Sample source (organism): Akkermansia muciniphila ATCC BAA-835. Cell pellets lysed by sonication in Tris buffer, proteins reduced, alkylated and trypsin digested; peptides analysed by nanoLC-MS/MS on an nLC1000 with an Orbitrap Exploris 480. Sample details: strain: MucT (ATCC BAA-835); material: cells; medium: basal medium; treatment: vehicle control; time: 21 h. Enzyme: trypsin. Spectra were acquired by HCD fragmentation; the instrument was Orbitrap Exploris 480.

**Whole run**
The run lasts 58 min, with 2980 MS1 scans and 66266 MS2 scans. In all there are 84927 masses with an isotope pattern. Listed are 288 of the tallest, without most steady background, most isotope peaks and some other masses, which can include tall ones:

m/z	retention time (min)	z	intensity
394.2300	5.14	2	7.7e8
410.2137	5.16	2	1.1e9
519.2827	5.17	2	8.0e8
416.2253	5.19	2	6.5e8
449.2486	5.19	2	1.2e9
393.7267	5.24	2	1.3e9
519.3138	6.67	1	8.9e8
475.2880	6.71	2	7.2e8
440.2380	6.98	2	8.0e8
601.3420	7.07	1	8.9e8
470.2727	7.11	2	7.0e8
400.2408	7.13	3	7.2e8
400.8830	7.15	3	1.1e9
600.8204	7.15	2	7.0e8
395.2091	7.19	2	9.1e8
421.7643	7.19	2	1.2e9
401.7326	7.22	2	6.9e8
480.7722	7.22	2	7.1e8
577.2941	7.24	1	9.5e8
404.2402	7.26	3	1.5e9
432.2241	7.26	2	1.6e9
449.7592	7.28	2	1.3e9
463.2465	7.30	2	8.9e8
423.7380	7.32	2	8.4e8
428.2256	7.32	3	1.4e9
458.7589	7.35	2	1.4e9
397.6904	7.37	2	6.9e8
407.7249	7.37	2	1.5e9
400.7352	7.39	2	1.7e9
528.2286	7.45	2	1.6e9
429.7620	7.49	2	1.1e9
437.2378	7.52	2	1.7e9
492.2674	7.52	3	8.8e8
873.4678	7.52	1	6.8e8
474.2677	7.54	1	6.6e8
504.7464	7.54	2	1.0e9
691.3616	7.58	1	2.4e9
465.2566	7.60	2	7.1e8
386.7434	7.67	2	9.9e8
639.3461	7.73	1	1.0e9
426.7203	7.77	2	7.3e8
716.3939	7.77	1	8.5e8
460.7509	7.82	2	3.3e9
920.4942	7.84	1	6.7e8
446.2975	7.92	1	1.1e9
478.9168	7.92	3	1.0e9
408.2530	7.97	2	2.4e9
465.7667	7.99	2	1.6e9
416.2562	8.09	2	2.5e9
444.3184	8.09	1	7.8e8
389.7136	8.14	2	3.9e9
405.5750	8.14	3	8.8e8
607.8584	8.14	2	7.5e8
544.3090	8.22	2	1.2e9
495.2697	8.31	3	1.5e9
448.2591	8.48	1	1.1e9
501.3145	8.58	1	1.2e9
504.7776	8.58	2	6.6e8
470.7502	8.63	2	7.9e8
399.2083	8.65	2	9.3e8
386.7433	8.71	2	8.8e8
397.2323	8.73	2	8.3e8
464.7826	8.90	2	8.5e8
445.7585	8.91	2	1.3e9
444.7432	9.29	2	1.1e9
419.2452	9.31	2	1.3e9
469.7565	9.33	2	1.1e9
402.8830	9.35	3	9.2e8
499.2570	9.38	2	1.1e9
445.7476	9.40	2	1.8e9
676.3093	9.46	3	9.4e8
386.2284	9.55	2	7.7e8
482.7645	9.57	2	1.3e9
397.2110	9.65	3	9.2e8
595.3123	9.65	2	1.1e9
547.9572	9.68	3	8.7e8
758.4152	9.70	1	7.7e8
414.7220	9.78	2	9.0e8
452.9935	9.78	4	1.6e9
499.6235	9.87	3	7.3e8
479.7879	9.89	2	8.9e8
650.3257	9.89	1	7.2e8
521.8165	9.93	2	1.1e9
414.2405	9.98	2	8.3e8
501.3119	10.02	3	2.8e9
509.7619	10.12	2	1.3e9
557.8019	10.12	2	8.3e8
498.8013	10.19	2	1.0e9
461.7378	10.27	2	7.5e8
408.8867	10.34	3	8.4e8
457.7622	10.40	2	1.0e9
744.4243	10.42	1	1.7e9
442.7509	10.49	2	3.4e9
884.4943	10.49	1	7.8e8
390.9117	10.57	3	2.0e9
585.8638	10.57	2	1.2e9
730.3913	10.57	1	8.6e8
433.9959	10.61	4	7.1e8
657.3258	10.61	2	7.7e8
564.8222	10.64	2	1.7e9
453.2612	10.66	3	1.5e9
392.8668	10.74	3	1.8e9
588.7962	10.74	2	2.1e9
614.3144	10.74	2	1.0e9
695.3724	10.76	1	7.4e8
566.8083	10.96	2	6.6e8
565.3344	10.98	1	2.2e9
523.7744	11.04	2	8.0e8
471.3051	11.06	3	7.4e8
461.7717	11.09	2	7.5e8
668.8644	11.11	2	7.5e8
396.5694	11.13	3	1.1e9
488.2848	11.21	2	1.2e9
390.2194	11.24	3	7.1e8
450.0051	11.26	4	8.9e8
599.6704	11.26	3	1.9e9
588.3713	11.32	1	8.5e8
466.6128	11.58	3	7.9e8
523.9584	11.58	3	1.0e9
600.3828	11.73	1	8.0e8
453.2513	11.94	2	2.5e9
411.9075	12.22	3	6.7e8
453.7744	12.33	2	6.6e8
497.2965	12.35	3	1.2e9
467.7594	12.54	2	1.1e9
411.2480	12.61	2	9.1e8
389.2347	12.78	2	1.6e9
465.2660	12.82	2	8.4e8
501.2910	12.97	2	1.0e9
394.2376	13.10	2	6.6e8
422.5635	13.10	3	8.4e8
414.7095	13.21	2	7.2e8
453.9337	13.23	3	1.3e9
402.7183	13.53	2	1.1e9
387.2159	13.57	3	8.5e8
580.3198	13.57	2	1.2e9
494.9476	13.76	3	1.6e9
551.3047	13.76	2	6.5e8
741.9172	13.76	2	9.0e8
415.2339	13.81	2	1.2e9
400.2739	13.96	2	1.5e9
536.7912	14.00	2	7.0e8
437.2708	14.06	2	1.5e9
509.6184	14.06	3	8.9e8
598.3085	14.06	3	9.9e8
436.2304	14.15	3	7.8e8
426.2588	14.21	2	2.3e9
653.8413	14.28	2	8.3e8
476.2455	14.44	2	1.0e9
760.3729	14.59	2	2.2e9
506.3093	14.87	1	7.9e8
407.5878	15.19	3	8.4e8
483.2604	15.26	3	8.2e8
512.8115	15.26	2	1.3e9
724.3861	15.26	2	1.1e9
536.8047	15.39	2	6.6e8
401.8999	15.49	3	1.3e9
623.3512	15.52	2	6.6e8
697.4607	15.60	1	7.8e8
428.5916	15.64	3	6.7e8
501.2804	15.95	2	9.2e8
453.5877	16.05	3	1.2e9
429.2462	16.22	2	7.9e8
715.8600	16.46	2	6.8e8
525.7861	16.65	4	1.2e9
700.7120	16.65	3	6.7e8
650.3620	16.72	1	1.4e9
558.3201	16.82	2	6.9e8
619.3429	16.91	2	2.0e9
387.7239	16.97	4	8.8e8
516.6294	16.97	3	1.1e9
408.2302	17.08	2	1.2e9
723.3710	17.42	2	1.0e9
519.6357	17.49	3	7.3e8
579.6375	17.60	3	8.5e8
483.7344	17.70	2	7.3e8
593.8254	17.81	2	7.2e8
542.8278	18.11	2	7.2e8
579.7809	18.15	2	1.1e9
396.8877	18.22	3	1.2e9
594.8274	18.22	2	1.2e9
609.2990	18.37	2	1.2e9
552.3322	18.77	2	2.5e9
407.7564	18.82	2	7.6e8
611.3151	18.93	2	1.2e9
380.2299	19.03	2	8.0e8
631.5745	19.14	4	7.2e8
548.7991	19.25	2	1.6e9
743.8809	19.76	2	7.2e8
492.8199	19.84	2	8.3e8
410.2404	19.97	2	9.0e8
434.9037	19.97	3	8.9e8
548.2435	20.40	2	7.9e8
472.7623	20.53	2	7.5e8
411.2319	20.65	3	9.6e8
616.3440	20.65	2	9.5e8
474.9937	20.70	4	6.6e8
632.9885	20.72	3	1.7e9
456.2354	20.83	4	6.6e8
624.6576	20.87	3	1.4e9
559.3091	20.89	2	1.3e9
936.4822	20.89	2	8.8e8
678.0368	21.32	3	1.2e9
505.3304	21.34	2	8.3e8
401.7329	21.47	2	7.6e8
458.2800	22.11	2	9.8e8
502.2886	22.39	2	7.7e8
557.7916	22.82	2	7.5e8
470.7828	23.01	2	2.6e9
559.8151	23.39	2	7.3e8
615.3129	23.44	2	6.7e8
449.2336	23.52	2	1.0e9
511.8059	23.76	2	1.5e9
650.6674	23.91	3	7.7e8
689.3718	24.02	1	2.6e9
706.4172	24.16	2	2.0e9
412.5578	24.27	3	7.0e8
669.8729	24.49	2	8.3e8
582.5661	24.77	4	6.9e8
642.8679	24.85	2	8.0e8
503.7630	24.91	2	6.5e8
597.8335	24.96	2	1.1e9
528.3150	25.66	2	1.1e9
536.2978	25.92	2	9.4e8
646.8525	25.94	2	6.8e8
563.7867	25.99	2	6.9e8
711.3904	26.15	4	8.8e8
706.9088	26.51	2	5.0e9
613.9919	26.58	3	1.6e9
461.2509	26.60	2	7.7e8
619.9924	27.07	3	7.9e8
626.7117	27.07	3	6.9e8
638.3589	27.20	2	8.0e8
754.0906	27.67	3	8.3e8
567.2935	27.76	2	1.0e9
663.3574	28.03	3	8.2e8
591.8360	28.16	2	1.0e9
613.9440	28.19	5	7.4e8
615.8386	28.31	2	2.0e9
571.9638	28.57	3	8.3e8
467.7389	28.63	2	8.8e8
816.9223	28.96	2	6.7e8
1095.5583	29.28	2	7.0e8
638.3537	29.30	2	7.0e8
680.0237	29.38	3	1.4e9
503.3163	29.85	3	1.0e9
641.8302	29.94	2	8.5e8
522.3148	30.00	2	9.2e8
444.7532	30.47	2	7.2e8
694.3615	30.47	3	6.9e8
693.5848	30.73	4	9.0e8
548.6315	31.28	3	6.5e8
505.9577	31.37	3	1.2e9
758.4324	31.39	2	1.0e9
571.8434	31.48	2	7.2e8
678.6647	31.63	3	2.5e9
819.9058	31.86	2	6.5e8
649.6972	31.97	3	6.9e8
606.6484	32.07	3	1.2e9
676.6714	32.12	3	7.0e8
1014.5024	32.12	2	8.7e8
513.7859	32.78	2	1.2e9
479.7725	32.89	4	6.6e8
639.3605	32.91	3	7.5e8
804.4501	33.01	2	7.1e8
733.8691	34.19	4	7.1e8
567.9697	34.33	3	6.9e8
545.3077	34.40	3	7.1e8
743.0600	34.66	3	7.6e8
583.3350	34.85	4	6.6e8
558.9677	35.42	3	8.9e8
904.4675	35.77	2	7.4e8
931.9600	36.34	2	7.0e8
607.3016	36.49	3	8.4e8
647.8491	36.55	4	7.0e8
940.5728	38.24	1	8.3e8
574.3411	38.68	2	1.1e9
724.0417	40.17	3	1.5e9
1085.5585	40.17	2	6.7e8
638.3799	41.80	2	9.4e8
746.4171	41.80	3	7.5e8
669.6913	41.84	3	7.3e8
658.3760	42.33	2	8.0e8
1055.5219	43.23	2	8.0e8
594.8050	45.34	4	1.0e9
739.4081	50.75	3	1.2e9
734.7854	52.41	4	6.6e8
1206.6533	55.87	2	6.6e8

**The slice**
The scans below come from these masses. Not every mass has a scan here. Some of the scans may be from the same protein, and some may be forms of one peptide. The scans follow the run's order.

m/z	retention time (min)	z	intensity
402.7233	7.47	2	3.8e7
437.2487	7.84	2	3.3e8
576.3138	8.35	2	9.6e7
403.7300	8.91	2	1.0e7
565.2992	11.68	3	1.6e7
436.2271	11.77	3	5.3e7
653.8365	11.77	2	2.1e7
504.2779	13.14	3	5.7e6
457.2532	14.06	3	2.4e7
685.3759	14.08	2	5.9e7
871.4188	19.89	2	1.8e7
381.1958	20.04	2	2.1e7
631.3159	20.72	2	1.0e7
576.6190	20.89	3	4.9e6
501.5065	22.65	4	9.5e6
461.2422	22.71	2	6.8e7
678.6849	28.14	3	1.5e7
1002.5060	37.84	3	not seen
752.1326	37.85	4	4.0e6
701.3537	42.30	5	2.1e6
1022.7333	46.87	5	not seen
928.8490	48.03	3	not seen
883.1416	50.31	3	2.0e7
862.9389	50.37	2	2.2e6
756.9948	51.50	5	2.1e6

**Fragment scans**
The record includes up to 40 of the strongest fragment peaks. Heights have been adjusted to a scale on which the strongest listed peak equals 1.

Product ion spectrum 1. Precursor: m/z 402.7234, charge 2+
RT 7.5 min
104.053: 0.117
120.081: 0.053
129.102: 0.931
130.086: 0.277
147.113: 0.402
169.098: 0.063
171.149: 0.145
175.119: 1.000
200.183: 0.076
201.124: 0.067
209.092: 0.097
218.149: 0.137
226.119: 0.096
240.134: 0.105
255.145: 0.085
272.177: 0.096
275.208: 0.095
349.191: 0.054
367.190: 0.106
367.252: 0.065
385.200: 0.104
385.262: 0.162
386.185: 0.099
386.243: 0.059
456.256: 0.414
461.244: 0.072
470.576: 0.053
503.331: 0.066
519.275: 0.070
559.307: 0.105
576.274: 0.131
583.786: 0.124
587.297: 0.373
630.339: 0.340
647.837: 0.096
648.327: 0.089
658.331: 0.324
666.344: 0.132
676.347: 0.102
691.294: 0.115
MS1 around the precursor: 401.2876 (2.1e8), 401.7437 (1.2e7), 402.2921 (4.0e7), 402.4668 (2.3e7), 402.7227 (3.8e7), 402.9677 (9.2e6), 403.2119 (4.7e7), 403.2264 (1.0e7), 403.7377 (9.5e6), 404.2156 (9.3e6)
Proposed sequence: RAVEMAK
Conf.: 98%
From: Dihydroxy-acid dehydratase (ilvD, B2UR52)
Assignments:
104.05 → M immonium
129.10 → y1-H2O
130.09 → y1-NH3
147.11 → y1
201.12 → y2-NH3
218.15 → y2
349.19 → y3
456.26 → b4
587.30 → b5
630.34 → a6
658.33 → b6

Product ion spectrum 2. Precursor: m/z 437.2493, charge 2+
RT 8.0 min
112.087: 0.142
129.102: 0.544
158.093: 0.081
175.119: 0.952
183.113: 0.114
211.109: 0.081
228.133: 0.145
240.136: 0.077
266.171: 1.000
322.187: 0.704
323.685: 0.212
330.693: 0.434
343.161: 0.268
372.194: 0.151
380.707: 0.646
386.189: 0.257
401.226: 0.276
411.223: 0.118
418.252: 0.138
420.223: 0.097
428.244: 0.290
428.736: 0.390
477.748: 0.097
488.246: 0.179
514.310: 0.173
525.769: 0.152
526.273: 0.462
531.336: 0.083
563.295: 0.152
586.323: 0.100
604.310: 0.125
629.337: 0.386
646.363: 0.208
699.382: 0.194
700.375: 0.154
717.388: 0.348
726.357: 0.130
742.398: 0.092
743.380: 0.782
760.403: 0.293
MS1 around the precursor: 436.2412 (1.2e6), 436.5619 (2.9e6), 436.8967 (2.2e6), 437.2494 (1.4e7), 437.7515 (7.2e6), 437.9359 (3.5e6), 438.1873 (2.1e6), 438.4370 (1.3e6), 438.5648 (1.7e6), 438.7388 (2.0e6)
Proposed sequence: INDISRR
Conf.: 80%
Competing matches: something unlisted [20%]
From: Dihydroxy-acid dehydratase (ilvD, B2UR52), if the peptide is right
Assignments:
112.09 → R-NH3 immonium
158.09 → y1-NH3
175.12 → y1
211.11 → b2-NH3
228.13 → b2
266.17 → y4²⁺
323.69 → y5²⁺
343.16 → b3
372.19 → y6-NH3²⁺
380.71 → y6²⁺
401.23 → y3-NH3
418.25 → y3
428.24 → parent-H2O²⁺
428.74 → parent-NH3²⁺
514.31 → y4-NH3
531.34 → y4
629.34 → y5-NH3
646.36 → y5
699.38 → b6
742.40 → y6-H2O
743.38 → y6-NH3
760.40 → y6

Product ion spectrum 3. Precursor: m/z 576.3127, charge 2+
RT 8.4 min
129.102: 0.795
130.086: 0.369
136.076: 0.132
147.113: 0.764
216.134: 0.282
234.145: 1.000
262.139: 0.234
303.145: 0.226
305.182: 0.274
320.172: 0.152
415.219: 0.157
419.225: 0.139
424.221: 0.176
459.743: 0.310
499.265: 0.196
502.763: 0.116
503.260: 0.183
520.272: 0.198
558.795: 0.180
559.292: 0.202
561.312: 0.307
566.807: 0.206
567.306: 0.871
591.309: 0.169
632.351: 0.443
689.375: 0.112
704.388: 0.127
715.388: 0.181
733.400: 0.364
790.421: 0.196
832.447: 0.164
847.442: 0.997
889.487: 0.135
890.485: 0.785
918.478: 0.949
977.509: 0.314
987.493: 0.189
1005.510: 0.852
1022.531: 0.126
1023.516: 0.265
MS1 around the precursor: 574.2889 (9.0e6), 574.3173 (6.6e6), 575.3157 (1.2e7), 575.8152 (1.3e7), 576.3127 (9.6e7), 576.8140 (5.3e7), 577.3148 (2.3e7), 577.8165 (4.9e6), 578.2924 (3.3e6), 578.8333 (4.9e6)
Proposed sequence: YRQLATNASK
Conf.: 99%
From: Dihydroxy-acid dehydratase (ilvD, B2UR52)
Assignments:
129.10 → y1-H2O
130.09 → y1-NH3
136.08 → Y immonium
147.11 → y1
216.13 → y2-H2O
234.15 → y2
303.15 → b2-NH3
305.18 → y3
320.17 → b2
415.22 → b7-H2O²⁺
419.23 → y4
424.22 → b7²⁺
459.74 → b8²⁺
503.26 → b9²⁺
520.27 → y5
561.31 → b4
567.31 → parent-H2O²⁺
591.31 → y6
632.35 → b5
704.39 → y7
715.39 → b6-H2O
733.40 → b6
832.45 → y8
847.44 → b7
890.49 → a8
918.48 → b8
977.51 → a9
987.49 → b9-H2O
1005.51 → b9

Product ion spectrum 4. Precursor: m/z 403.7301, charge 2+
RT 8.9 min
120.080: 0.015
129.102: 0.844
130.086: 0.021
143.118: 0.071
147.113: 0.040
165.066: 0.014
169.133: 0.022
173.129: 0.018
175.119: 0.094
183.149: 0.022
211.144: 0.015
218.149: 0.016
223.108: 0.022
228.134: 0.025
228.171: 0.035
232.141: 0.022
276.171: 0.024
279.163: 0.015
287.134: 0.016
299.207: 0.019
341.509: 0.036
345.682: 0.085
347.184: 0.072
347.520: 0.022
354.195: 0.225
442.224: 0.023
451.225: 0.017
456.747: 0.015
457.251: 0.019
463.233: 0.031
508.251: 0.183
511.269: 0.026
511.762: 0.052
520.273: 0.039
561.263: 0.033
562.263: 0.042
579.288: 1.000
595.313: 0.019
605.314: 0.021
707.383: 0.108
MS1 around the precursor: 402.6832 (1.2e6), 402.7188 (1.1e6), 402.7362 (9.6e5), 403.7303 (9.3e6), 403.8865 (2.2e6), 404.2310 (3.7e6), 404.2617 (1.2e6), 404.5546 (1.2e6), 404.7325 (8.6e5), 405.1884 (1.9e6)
Proposed sequence: VKAGFER
Conf.: 99%
From: Dihydroxy-acid dehydratase (ilvD, B2UR52)
Assignments:
120.08 → F immonium
175.12 → y1
211.14 → b2-NH3
228.17 → b2
287.13 → y2-NH3
299.21 → b3
345.68 → y6-NH3²⁺
354.20 → y6²⁺
451.23 → y3
508.25 → y4
562.26 → y5-NH3
579.29 → y5
707.38 → y6

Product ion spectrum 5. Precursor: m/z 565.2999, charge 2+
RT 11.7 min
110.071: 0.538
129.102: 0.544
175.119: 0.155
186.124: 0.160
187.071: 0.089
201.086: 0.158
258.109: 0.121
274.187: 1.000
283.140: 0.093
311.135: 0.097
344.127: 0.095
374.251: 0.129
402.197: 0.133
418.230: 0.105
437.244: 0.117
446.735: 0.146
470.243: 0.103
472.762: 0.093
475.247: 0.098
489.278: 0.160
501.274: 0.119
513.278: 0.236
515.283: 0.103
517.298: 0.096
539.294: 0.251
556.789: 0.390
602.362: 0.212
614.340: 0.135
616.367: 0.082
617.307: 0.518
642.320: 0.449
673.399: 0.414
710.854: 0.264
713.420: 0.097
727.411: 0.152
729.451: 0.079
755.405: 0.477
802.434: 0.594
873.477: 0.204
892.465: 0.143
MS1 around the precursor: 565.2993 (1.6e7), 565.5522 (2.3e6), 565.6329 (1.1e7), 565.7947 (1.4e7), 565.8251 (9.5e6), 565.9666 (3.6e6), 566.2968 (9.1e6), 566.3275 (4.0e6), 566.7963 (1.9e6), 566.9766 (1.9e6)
Proposed sequence: EGAAQALDKAR
Conf.: 90%
From: Uncharacterized protein (CXU22_06900, A0A2N8HEE7)
Assignments:
175.12 → y1
187.07 → b2
258.11 → b3
311.14 → b4-H2O
374.25 → y3
489.28 → y4
556.79 → parent-NH3²⁺
602.36 → y5
673.40 → y6
Another precursor seems to contribute: SGKEIVVKAEA [z=2] - b4 402.20, y4 418.23, b5 515.28, y5 517.30, y6 616.37, b7 713.42, y7 729.45

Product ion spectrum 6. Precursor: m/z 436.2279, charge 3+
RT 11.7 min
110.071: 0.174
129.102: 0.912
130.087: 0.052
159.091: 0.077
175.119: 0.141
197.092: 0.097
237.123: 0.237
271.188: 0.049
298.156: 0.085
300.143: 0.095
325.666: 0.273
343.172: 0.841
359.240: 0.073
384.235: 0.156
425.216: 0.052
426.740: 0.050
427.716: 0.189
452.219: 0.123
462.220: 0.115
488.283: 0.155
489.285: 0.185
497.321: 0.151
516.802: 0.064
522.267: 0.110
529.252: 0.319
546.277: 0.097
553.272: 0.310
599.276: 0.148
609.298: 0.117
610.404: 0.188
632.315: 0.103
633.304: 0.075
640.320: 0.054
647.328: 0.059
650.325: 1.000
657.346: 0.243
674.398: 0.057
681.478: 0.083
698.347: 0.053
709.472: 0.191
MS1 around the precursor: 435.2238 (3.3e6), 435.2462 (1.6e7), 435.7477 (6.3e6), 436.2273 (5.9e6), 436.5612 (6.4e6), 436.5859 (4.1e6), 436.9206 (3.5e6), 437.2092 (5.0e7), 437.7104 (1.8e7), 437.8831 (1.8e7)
Proposed sequence: RADWKPTYNR
Conf.: 99%
From: Dihydroxy-acid dehydratase (ilvD, B2UR52)
Assignments:
159.09 → W immonium
175.12 → y1
325.67 → y5²⁺
343.17 → b3
529.25 → b4
553.27 → y4
632.32 → y5-H2O
633.30 → y5-NH3
640.32 → b5-NH3
650.33 → y5
657.35 → b5
Another precursor seems to contribute: RNIILVHGEEK [z=3] - b3 384.24, y4 462.22, b4 497.32, y5 599.28, b5 610.40, y6 698.35, b6 709.47

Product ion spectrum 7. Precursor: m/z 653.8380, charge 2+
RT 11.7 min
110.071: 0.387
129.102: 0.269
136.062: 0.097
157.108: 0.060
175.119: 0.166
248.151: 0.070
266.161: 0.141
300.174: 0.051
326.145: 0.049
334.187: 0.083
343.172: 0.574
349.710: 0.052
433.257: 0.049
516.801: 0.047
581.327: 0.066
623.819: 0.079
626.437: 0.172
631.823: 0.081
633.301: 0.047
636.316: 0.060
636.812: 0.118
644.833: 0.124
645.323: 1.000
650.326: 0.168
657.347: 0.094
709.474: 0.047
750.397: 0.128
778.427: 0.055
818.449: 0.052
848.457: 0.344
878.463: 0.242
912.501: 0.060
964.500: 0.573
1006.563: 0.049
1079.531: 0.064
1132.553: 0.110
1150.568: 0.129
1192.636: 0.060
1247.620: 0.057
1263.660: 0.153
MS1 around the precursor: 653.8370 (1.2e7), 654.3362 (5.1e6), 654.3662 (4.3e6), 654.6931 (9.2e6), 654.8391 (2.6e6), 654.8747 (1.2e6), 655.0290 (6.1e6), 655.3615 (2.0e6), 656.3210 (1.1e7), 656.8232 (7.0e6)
The same neutral mass as scan 6, at another charge and at about the same time. Shared peaks include scan 6's b3, b5, y1 and y5.
Proposed sequence: RADWKPTYNR
Conf.: 99%
From: Dihydroxy-acid dehydratase (ilvD, B2UR52)
Assignments:
157.11 → y1-H2O
175.12 → y1
326.15 → b3-NH3
343.17 → b3
633.30 → y5-NH3
644.83 → parent-H2O²⁺
645.32 → parent-NH3²⁺
650.33 → y5
657.35 → b5
778.43 → y6
964.50 → y7
1079.53 → y8
1132.55 → b9
1150.57 → y9

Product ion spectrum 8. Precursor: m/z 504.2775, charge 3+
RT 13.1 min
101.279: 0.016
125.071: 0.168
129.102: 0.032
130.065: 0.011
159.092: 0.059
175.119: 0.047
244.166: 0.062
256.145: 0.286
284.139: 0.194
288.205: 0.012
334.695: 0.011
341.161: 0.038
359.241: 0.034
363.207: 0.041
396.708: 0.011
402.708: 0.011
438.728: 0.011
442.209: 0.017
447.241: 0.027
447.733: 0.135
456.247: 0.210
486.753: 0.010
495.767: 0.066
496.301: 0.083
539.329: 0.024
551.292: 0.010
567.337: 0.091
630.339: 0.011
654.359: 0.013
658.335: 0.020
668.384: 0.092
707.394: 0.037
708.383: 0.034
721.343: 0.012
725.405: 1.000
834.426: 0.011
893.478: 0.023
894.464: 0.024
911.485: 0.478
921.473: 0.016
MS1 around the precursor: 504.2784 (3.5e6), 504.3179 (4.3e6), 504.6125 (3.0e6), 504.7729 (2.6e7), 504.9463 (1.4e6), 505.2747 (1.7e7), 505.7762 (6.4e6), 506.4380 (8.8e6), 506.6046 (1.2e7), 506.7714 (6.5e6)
Proposed sequence: RAVEMAKADGPLPR
Conf.: 90%
From: Dihydroxy-acid dehydratase (ilvD, B2UR52)
Assignments:
175.12 → y1
363.21 → y7²⁺
486.75 → b9²⁺
539.33 → y5
630.34 → a6
654.36 → y6
658.34 → b6
707.39 → y7-H2O
725.41 → y7

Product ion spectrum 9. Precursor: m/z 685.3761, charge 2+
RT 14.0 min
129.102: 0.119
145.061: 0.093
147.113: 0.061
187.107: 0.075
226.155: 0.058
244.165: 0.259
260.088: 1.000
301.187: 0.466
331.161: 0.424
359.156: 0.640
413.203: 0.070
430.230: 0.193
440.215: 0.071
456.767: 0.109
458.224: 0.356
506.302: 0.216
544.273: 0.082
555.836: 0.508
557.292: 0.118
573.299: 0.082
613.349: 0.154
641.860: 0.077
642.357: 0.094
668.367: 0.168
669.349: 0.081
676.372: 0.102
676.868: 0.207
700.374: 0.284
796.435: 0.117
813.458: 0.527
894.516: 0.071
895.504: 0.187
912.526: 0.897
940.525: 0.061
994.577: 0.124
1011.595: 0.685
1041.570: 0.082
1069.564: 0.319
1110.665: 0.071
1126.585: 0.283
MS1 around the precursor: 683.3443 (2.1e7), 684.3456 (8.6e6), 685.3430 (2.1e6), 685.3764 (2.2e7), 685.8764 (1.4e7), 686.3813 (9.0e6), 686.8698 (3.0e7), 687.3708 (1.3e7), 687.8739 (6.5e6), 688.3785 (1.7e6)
Proposed sequence: SGDVVVIRNEGPK
Conf.: 99%
From: Dihydroxy-acid dehydratase (ilvD, B2UR52)
Assignments:
129.10 → y1-H2O
145.06 → b2
147.11 → y1
226.16 → y2-H2O
244.17 → y2
260.09 → b3
301.19 → y3
331.16 → a4
359.16 → b4
413.20 → y4-NH3
430.23 → y4
440.22 → b5-H2O
456.77 → y8²⁺
458.22 → b5
506.30 → y9²⁺
544.27 → y5
555.84 → y10²⁺
557.29 → b6
613.35 → y11²⁺
641.86 → y12²⁺
642.36 → y12²⁺ M+1
676.37 → parent-H2O²⁺
676.87 → parent-NH3²⁺
700.37 → y6
796.44 → y7-NH3
813.46 → y7
894.52 → y8-H2O
895.50 → y8-NH3
912.53 → y8
940.53 → b9
994.58 → y9-NH3
1011.60 → y9
1041.57 → a10
1069.56 → b10
1110.67 → y10
1126.59 → b11

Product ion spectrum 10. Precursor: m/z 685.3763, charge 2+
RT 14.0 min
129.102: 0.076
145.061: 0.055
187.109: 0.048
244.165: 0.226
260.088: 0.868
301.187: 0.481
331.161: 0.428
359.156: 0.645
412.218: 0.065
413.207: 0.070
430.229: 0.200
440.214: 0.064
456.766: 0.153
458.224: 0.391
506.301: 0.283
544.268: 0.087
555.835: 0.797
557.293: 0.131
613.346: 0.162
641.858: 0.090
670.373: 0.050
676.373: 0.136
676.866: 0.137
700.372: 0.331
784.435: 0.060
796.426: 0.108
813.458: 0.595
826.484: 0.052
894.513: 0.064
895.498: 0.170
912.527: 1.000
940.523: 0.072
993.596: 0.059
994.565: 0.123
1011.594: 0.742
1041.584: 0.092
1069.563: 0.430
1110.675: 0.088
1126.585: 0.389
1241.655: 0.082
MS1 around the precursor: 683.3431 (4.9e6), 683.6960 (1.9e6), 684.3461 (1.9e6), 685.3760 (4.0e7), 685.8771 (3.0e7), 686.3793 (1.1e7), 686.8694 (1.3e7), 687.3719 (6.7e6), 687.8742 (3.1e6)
Same precursor as scan 9 and at about the same time. The peaks in common include scan 9's y7, y8, y8²⁺, y9, y9²⁺, y10²⁺, y11²⁺ and y12²⁺.
Proposed sequence: SGDVVVIRNEGPK
Conf.: 99%
From: Dihydroxy-acid dehydratase (ilvD, B2UR52)
Assignments:
129.10 → y1-H2O
145.06 → b2
244.17 → y2
260.09 → b3
301.19 → y3
331.16 → a4
359.16 → b4
412.22 → y4-H2O
413.21 → y4-NH3
430.23 → y4
440.21 → b5-H2O
456.77 → y8²⁺
458.22 → b5
506.30 → y9²⁺
544.27 → y5
555.84 → y10²⁺
557.29 → b6
613.35 → y11²⁺
641.86 → y12²⁺
670.37 → b7
676.37 → parent-H2O²⁺
676.87 → parent-NH3²⁺
700.37 → y6
796.43 → y7-NH3
813.46 → y7
826.48 → b8
894.51 → y8-H2O
895.50 → y8-NH3
912.53 → y8
940.52 → b9
994.57 → y9-NH3
1011.59 → y9
1069.56 → b10
1126.59 → b11

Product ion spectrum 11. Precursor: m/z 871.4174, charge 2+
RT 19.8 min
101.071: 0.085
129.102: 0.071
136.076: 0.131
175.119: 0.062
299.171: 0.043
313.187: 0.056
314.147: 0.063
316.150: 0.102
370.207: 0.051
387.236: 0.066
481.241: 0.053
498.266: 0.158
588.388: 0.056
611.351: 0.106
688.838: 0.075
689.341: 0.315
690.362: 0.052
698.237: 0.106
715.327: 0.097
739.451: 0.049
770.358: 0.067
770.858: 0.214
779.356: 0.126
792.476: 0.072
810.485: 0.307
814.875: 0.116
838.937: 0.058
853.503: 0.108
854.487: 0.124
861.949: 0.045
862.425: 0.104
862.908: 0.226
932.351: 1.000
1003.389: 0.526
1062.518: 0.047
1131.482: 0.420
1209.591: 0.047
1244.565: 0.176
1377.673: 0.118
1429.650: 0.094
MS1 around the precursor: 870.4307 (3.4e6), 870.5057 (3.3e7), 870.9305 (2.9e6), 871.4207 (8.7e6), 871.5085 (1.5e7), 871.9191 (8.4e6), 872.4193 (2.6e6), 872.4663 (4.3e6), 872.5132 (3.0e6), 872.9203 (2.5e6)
Proposed sequence: none found

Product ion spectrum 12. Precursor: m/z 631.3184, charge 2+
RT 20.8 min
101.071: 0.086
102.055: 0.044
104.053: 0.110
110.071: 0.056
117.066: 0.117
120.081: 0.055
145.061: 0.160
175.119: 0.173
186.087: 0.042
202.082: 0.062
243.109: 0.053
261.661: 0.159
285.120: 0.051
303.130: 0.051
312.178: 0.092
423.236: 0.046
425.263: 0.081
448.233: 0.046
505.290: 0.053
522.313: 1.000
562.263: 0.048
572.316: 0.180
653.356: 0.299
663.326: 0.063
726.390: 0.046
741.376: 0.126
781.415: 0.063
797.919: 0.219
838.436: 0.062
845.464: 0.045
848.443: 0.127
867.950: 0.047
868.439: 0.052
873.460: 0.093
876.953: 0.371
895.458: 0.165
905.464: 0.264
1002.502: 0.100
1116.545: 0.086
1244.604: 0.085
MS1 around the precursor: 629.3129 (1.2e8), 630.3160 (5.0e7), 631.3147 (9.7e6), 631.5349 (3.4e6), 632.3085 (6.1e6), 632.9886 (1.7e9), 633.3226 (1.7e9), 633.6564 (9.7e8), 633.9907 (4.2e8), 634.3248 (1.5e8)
Proposed sequence: RAGSLSDVWDR
Conf.: 40%
Competing matches: something unlisted [60%]
From: Putative glycosyltransferase EpsJ (epsJ_7, A0A6N2V8Q4), if the peptide is right
Assignments:
175.12 → y1
572.32 → b6

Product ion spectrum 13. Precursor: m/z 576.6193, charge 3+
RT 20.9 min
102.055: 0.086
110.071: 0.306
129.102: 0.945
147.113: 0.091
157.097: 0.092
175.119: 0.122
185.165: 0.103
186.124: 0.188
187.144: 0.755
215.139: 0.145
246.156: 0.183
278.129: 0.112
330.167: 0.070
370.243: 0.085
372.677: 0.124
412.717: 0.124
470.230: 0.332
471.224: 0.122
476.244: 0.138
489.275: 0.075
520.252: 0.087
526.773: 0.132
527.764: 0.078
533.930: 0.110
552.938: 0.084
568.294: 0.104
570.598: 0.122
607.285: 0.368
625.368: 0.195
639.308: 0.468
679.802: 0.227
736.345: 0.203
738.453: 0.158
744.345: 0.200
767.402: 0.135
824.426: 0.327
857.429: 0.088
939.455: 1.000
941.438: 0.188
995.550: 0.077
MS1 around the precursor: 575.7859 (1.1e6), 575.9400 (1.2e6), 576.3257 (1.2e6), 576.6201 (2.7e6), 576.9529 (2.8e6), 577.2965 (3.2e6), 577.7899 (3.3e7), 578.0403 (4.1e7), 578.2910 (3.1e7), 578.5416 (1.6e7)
Proposed sequence: AGKINEEELHSLECR
Conf.: 99%
From: Dihydroxy-acid dehydratase (ilvD, B2UR52)
Assignments:
102.06 → E immonium
110.07 → H immonium
175.12 → y1
278.13 → y2
330.17 → internal SLE
370.24 → b4
372.68 → y6²⁺
520.25 → y4
533.93 → y13³⁺
552.94 → y14³⁺
607.29 → y5
679.80 → y11²⁺
736.35 → y12²⁺
744.35 → y6
857.43 → y7

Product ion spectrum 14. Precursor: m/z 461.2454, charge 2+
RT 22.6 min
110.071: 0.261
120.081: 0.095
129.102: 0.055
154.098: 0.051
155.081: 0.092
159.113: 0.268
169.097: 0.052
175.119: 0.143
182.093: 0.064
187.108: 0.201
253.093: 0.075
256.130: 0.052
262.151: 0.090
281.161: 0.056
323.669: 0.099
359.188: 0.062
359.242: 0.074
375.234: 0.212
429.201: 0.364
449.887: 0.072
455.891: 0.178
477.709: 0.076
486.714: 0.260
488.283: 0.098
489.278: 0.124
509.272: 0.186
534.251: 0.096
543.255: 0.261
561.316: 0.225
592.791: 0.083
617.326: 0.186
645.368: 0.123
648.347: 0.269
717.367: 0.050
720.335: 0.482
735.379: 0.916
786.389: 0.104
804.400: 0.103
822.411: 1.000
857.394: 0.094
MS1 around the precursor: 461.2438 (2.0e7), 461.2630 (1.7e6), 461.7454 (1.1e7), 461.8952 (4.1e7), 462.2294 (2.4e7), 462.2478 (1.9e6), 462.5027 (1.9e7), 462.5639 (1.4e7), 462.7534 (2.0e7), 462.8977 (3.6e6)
Proposed sequence: VSSSWLSR
Conf.: 99%
From: Dihydroxy-acid dehydratase (ilvD, B2UR52)
Assignments:
159.11 → a2
169.10 → b2-H2O
175.12 → y1
187.11 → b2
256.13 → b3-H2O
262.15 → y2
281.16 → y4²⁺
359.19 → y6-H2O²⁺
375.23 → y3
561.32 → y4
648.35 → y5
717.37 → y6-H2O
735.38 → y6
804.40 → y7-H2O
822.41 → y7
Another precursor seems to contribute: QAVLDHCEELAR [z=3] - y3 359.24, y4 488.28, y5 617.33, y6 720.34, y7 857.39

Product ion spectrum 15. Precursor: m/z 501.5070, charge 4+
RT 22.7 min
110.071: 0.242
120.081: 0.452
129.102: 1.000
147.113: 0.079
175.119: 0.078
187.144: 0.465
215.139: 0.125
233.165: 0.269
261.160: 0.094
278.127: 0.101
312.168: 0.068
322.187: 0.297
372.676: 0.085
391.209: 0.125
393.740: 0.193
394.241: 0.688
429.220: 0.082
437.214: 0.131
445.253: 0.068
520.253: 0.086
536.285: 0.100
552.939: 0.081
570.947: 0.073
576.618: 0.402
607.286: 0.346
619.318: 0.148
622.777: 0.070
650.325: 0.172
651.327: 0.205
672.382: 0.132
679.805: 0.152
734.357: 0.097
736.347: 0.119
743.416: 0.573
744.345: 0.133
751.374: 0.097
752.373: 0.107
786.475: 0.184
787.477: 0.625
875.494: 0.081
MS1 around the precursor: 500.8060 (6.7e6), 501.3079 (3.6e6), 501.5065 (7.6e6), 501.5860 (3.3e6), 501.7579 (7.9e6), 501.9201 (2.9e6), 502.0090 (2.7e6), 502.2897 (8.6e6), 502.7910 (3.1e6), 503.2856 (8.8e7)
Relative to scan 13, this peptide measures about 275.16 Da heavier. The peaks in common include scan 13's y2, y4, y5, y6, y6²⁺, y11²⁺, y12²⁺ and y14³⁺.
Proposed sequence: FKAGKINEEELHSLECR
Conf.: 99%
From: Dihydroxy-acid dehydratase (ilvD, B2UR52)
Assignments:
110.07 → H immonium
120.08 → F immonium
175.12 → y1
278.13 → y2
372.68 → y6²⁺
429.22 → y7²⁺
520.25 → y4
552.94 → y14³⁺
576.62 → y15³⁺
607.29 → y5
619.32 → y16³⁺
622.78 → y10²⁺
679.81 → y11²⁺
736.35 → y12²⁺
744.35 → y6
Another precursor seems to contribute: YRAPYTTNVDFR [z=3] - y2 322.19, b3 391.21, y3 437.21, y4 536.29, y5 650.33, b5 651.33, y6 751.37, b6 752.37

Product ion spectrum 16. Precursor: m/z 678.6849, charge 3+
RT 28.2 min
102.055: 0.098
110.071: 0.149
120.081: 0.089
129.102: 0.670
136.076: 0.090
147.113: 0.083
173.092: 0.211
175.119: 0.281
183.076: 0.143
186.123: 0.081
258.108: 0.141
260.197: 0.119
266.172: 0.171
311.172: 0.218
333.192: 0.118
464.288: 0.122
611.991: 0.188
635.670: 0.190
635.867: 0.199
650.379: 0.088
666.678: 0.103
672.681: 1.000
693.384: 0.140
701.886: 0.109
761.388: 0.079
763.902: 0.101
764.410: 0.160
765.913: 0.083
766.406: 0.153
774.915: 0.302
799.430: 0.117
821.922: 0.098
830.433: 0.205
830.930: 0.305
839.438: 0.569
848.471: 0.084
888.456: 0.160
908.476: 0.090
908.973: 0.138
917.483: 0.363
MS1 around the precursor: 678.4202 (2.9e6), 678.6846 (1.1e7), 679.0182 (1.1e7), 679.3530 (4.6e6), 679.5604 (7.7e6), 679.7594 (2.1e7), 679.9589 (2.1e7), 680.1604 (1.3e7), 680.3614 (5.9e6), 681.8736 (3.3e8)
Proposed sequence: EAGVEYDLQRINDISRR
Conf.: 99%
From: Dihydroxy-acid dehydratase (ilvD, B2UR52)
Assignments:
102.06 → a1
136.08 → Y immonium
173.09 → a2
175.12 → y1
183.08 → b2-H2O
258.11 → b3
266.17 → y4²⁺
611.99 → y15³⁺
635.67 → y16³⁺
635.87 → y10²⁺
672.68 → parent-H2O³⁺
693.38 → y11²⁺
765.91 → y12-H2O²⁺
766.41 → y12-NH3²⁺
774.92 → y12²⁺
830.43 → y13-H2O²⁺
830.93 → y13-NH3²⁺
839.44 → y13²⁺
908.48 → y15-H2O²⁺
908.97 → y15-NH3²⁺
917.48 → y15²⁺

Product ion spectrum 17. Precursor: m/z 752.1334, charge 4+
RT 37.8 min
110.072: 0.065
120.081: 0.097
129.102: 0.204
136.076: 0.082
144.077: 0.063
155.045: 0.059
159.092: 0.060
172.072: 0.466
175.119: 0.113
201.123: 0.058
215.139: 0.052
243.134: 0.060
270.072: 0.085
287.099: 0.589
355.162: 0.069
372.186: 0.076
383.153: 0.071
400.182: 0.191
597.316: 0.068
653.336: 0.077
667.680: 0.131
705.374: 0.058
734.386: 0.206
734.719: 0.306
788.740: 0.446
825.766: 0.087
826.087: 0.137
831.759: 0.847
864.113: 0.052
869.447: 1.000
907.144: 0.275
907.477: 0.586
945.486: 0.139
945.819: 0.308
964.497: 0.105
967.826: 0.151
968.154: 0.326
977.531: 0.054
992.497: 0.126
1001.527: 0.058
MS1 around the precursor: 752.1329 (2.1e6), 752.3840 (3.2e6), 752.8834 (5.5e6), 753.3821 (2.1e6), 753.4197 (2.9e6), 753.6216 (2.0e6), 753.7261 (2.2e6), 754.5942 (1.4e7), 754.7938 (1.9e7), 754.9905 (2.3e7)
Proposed sequence: NGDIIEYSIPDRTLNVCLSEEEIARR
Conf.: 90%
From: Dihydroxy-acid dehydratase (ilvD, B2UR52)
Assignments:
136.08 → Y immonium
144.08 → a2
155.05 → b2-NH3
172.07 → b2
175.12 → y1
201.12 → internal SI
215.14 → internal TL
243.13 → internal IE
270.07 → b3-NH3
287.10 → b3
372.19 → a4
383.15 → b4-NH3
400.18 → b4
667.68 → y17³⁺
705.37 → y18³⁺
734.39 → y19³⁺
734.72 → y19³⁺ M+1
788.74 → y20³⁺
831.76 → y21³⁺
869.45 → y22³⁺
907.14 → y23³⁺
907.48 → y23³⁺ M+1
945.49 → y24³⁺
945.82 → y24³⁺ M+1
964.50 → y25³⁺
992.50 → y17-NH3²⁺

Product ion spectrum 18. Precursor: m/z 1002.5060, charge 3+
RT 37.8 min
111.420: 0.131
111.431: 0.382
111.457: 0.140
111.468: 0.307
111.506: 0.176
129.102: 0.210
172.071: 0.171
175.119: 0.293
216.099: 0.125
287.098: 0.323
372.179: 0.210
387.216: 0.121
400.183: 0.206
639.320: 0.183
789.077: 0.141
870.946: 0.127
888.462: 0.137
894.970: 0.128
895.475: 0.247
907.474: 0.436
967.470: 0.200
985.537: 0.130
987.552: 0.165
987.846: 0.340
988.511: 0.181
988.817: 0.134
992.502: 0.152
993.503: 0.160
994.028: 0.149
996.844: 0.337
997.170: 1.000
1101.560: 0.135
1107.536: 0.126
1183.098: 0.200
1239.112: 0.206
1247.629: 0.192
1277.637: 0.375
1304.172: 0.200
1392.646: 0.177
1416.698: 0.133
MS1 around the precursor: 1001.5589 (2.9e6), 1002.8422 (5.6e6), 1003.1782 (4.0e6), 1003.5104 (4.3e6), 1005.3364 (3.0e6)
Same neutral mass as scan 17, at another charge and at about the same time. The peaks in common include scan 17's b2, b3, b4 and y1.
Proposed sequence: NGDIIEYSIPDRTLNVCLSEEEIARR
Conf.: 60%
Competing matches: something unlisted [40%]
From: Dihydroxy-acid dehydratase (ilvD, B2UR52), if the peptide is right
Assignments:
172.07 → b2
175.12 → y1
287.10 → b3
387.22 → y6²⁺
400.18 → b4
894.97 → y15²⁺
895.48 → y15²⁺ M+1
992.50 → y17-NH3²⁺

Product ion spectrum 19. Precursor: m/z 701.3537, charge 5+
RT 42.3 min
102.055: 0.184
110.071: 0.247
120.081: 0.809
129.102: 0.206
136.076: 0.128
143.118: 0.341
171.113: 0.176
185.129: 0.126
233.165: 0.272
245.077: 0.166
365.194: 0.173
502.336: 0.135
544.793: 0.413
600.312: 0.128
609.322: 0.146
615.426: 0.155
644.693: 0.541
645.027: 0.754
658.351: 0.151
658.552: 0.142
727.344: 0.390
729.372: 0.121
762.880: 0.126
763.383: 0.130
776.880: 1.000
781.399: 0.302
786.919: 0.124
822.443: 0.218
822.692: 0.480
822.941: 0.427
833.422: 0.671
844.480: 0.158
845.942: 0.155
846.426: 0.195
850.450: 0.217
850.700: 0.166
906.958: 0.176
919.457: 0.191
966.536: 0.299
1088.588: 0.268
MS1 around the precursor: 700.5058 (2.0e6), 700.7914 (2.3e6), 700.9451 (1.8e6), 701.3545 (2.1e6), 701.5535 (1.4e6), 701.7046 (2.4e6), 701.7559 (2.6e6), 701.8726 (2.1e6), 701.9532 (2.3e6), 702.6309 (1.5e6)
Proposed sequence: AGVHPNMMSFRGPAVIFESQEEACEGILAGKVK
Conf.: 90%
From: Dihydroxy-acid dehydratase (ilvD, B2UR52)
Assignments:
102.06 → E immonium
110.07 → H immonium
120.08 → F immonium
129.10 → y1-H2O
143.12 → internal AV-CO
171.11 → internal AV
185.13 → internal LA
365.19 → b4
502.34 → y5
615.43 → y6
727.34 → b14²⁺
729.37 → y14-NH3²⁺
776.88 → b15²⁺
781.40 → y15²⁺
833.42 → b16²⁺
906.96 → b17²⁺
919.46 → y17²⁺

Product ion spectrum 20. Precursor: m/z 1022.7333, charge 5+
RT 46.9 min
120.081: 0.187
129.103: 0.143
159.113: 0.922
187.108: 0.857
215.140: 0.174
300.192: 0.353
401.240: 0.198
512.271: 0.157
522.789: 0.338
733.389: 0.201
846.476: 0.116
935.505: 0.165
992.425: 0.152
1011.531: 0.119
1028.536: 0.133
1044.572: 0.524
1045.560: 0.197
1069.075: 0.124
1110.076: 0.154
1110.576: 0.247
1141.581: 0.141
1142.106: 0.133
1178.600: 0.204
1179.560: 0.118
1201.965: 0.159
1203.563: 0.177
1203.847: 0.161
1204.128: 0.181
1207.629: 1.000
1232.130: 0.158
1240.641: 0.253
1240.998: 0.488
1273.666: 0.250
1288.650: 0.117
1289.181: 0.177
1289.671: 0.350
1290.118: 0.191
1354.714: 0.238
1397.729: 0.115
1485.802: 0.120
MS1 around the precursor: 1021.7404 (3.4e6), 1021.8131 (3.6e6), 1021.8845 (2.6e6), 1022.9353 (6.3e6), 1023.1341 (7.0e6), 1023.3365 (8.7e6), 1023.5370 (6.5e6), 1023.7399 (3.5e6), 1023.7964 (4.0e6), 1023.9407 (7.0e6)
Proposed sequence: no confident match

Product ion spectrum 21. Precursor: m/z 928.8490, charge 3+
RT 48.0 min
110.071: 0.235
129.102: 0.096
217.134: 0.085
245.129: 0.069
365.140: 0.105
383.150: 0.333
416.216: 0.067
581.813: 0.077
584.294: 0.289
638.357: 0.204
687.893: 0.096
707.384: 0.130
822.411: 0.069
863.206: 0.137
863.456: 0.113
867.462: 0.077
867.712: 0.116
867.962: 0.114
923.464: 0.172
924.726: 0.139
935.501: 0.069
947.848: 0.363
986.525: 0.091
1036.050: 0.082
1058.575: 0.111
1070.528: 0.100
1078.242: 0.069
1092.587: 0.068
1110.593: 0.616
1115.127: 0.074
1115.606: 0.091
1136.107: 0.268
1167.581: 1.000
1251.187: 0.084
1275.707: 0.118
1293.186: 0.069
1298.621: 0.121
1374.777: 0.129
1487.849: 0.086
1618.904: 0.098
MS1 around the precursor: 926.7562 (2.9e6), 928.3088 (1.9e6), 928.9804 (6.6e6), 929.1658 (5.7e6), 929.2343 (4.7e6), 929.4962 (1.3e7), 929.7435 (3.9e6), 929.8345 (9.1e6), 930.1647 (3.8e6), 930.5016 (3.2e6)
Proposed sequence: AGGVSAIIHEIARIPGALHLDAMTVSGK
Conf.: 60%
Competing matches: something unlisted [40%]
From: Dihydroxy-acid dehydratase (ilvD, B2UR52), if the peptide is right
Assignments:
110.07 → H immonium
129.10 → y1-H2O
638.36 → b13²⁺
935.50 → b10
1058.58 → y20²⁺
1115.13 → y21²⁺
1275.71 → b13
Another precursor seems to contribute: VTTNVSLAGRYLVLMPFTDQFGISR [z=3] - b4 416.22, y6 707.38, y7 822.41, y8 923.46, y9 1070.53, y10 1167.58, y11 1298.62, b13 1374.78, b15 1618.90

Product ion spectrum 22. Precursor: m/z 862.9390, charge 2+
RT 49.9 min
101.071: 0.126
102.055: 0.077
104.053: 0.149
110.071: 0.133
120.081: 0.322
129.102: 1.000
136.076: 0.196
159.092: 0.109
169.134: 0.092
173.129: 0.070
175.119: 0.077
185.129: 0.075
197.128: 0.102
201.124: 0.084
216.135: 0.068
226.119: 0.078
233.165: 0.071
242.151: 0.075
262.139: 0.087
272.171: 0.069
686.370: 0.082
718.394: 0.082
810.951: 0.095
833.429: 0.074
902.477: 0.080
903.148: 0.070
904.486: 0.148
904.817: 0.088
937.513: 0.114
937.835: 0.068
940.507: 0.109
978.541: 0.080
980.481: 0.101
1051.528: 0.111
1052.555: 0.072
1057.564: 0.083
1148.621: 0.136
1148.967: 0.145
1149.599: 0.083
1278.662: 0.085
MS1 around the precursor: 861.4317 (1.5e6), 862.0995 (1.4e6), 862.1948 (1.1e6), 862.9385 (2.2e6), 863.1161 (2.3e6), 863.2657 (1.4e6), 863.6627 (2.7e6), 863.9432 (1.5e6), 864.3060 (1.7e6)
Proposed sequence: no peptide assigned

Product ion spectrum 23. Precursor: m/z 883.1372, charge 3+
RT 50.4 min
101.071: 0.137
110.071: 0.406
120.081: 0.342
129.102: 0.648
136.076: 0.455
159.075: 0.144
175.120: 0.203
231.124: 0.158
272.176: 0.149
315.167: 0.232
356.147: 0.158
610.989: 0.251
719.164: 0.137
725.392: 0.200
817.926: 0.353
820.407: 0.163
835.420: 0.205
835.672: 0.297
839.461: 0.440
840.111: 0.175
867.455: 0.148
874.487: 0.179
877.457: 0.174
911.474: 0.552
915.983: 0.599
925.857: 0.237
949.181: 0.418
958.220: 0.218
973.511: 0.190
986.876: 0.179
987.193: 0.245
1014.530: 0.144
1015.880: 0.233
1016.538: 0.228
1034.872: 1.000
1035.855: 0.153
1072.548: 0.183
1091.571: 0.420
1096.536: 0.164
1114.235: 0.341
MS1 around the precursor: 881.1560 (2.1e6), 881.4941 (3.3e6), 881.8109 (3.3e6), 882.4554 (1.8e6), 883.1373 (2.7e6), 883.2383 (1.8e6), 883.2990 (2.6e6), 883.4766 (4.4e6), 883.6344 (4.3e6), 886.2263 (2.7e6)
Proposed sequence: no reliable match

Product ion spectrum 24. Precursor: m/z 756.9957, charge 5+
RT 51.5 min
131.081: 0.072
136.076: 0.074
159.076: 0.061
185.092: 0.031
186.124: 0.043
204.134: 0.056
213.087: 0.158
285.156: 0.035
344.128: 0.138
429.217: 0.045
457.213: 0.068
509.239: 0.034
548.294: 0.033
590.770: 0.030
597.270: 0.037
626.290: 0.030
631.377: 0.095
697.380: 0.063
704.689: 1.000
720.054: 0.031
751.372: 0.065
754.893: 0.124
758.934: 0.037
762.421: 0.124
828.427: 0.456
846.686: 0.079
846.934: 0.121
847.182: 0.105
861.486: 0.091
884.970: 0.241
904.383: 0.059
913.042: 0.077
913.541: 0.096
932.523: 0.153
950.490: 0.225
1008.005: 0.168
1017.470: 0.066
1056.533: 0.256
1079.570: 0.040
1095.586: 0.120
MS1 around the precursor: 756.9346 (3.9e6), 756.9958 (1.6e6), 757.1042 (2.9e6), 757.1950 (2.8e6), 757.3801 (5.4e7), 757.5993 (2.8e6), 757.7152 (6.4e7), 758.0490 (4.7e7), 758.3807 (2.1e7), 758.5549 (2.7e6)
Proposed sequence: unknown
Seems to contain ions of: GTPDMLFDANLYAVMGKLEGK [z=3] - b2 159.08, y2 204.13, y6 631.38, y7 762.42, y8 861.49, y9 932.52, y10 1095.59

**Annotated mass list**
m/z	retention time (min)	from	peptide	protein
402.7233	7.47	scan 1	RAVEMAK	ilvD
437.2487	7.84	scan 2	INDISRR (uncertain)	ilvD, if the peptide is right
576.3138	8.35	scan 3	YRQLATNASK	ilvD
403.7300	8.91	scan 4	VKAGFER	ilvD
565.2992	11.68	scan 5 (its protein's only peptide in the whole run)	EGAAQALDKAR	Uncharacterized protein (A0A2N8HEE7) (rests on one peptide)
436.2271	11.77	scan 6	RADWKPTYNR	ilvD
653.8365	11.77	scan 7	RADWKPTYNR	ilvD
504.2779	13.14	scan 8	RAVEMAKADGPLPR	ilvD
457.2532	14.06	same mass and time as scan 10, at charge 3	SGDVVVIRNEGPK	ilvD
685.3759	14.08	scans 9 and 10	SGDVVVIRNEGPK	ilvD
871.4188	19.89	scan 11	unknown	-
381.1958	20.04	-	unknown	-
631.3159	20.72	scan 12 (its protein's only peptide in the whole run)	RAGSLSDVWDR (only a guess)	Putative glycosyltransferase EpsJ (A0A6N2V8Q4), if the peptide is right (rests on one peptide)
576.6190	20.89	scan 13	AGKINEEELHSLECR	ilvD
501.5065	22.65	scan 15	FKAGKINEEELHSLECR	ilvD
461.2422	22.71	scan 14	VSSSWLSR	ilvD
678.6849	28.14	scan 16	EAGVEYDLQRINDISRR	ilvD
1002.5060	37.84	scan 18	NGDIIEYSIPDRTLNVCLSEEEIARR (uncertain)	ilvD, if the peptide is right
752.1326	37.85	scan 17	NGDIIEYSIPDRTLNVCLSEEEIARR	ilvD
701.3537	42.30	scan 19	AGVHPNMMSFRGPAVIFESQEEACEGILAGKVK	ilvD
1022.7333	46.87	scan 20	unknown	-
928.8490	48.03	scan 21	AGGVSAIIHEIARIPGALHLDAMTVSGK (uncertain)	ilvD, if the peptide is right
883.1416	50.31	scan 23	unknown	-
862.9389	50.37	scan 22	unknown	-
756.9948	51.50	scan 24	unknown	-

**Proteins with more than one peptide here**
- Scans 1, 3, 4, 6, 7, 8, 9, 10, 13, 14, 15, 16, 17 and 19: 12 peptides of Dihydroxy-acid dehydratase (ilvD, B2UR52). These scans cover residues 6-12, 168-184, 235-248, 282-298, 393-438 and 497-550 of its 558 residues. Scans 2, 18 and 21 may belong here too.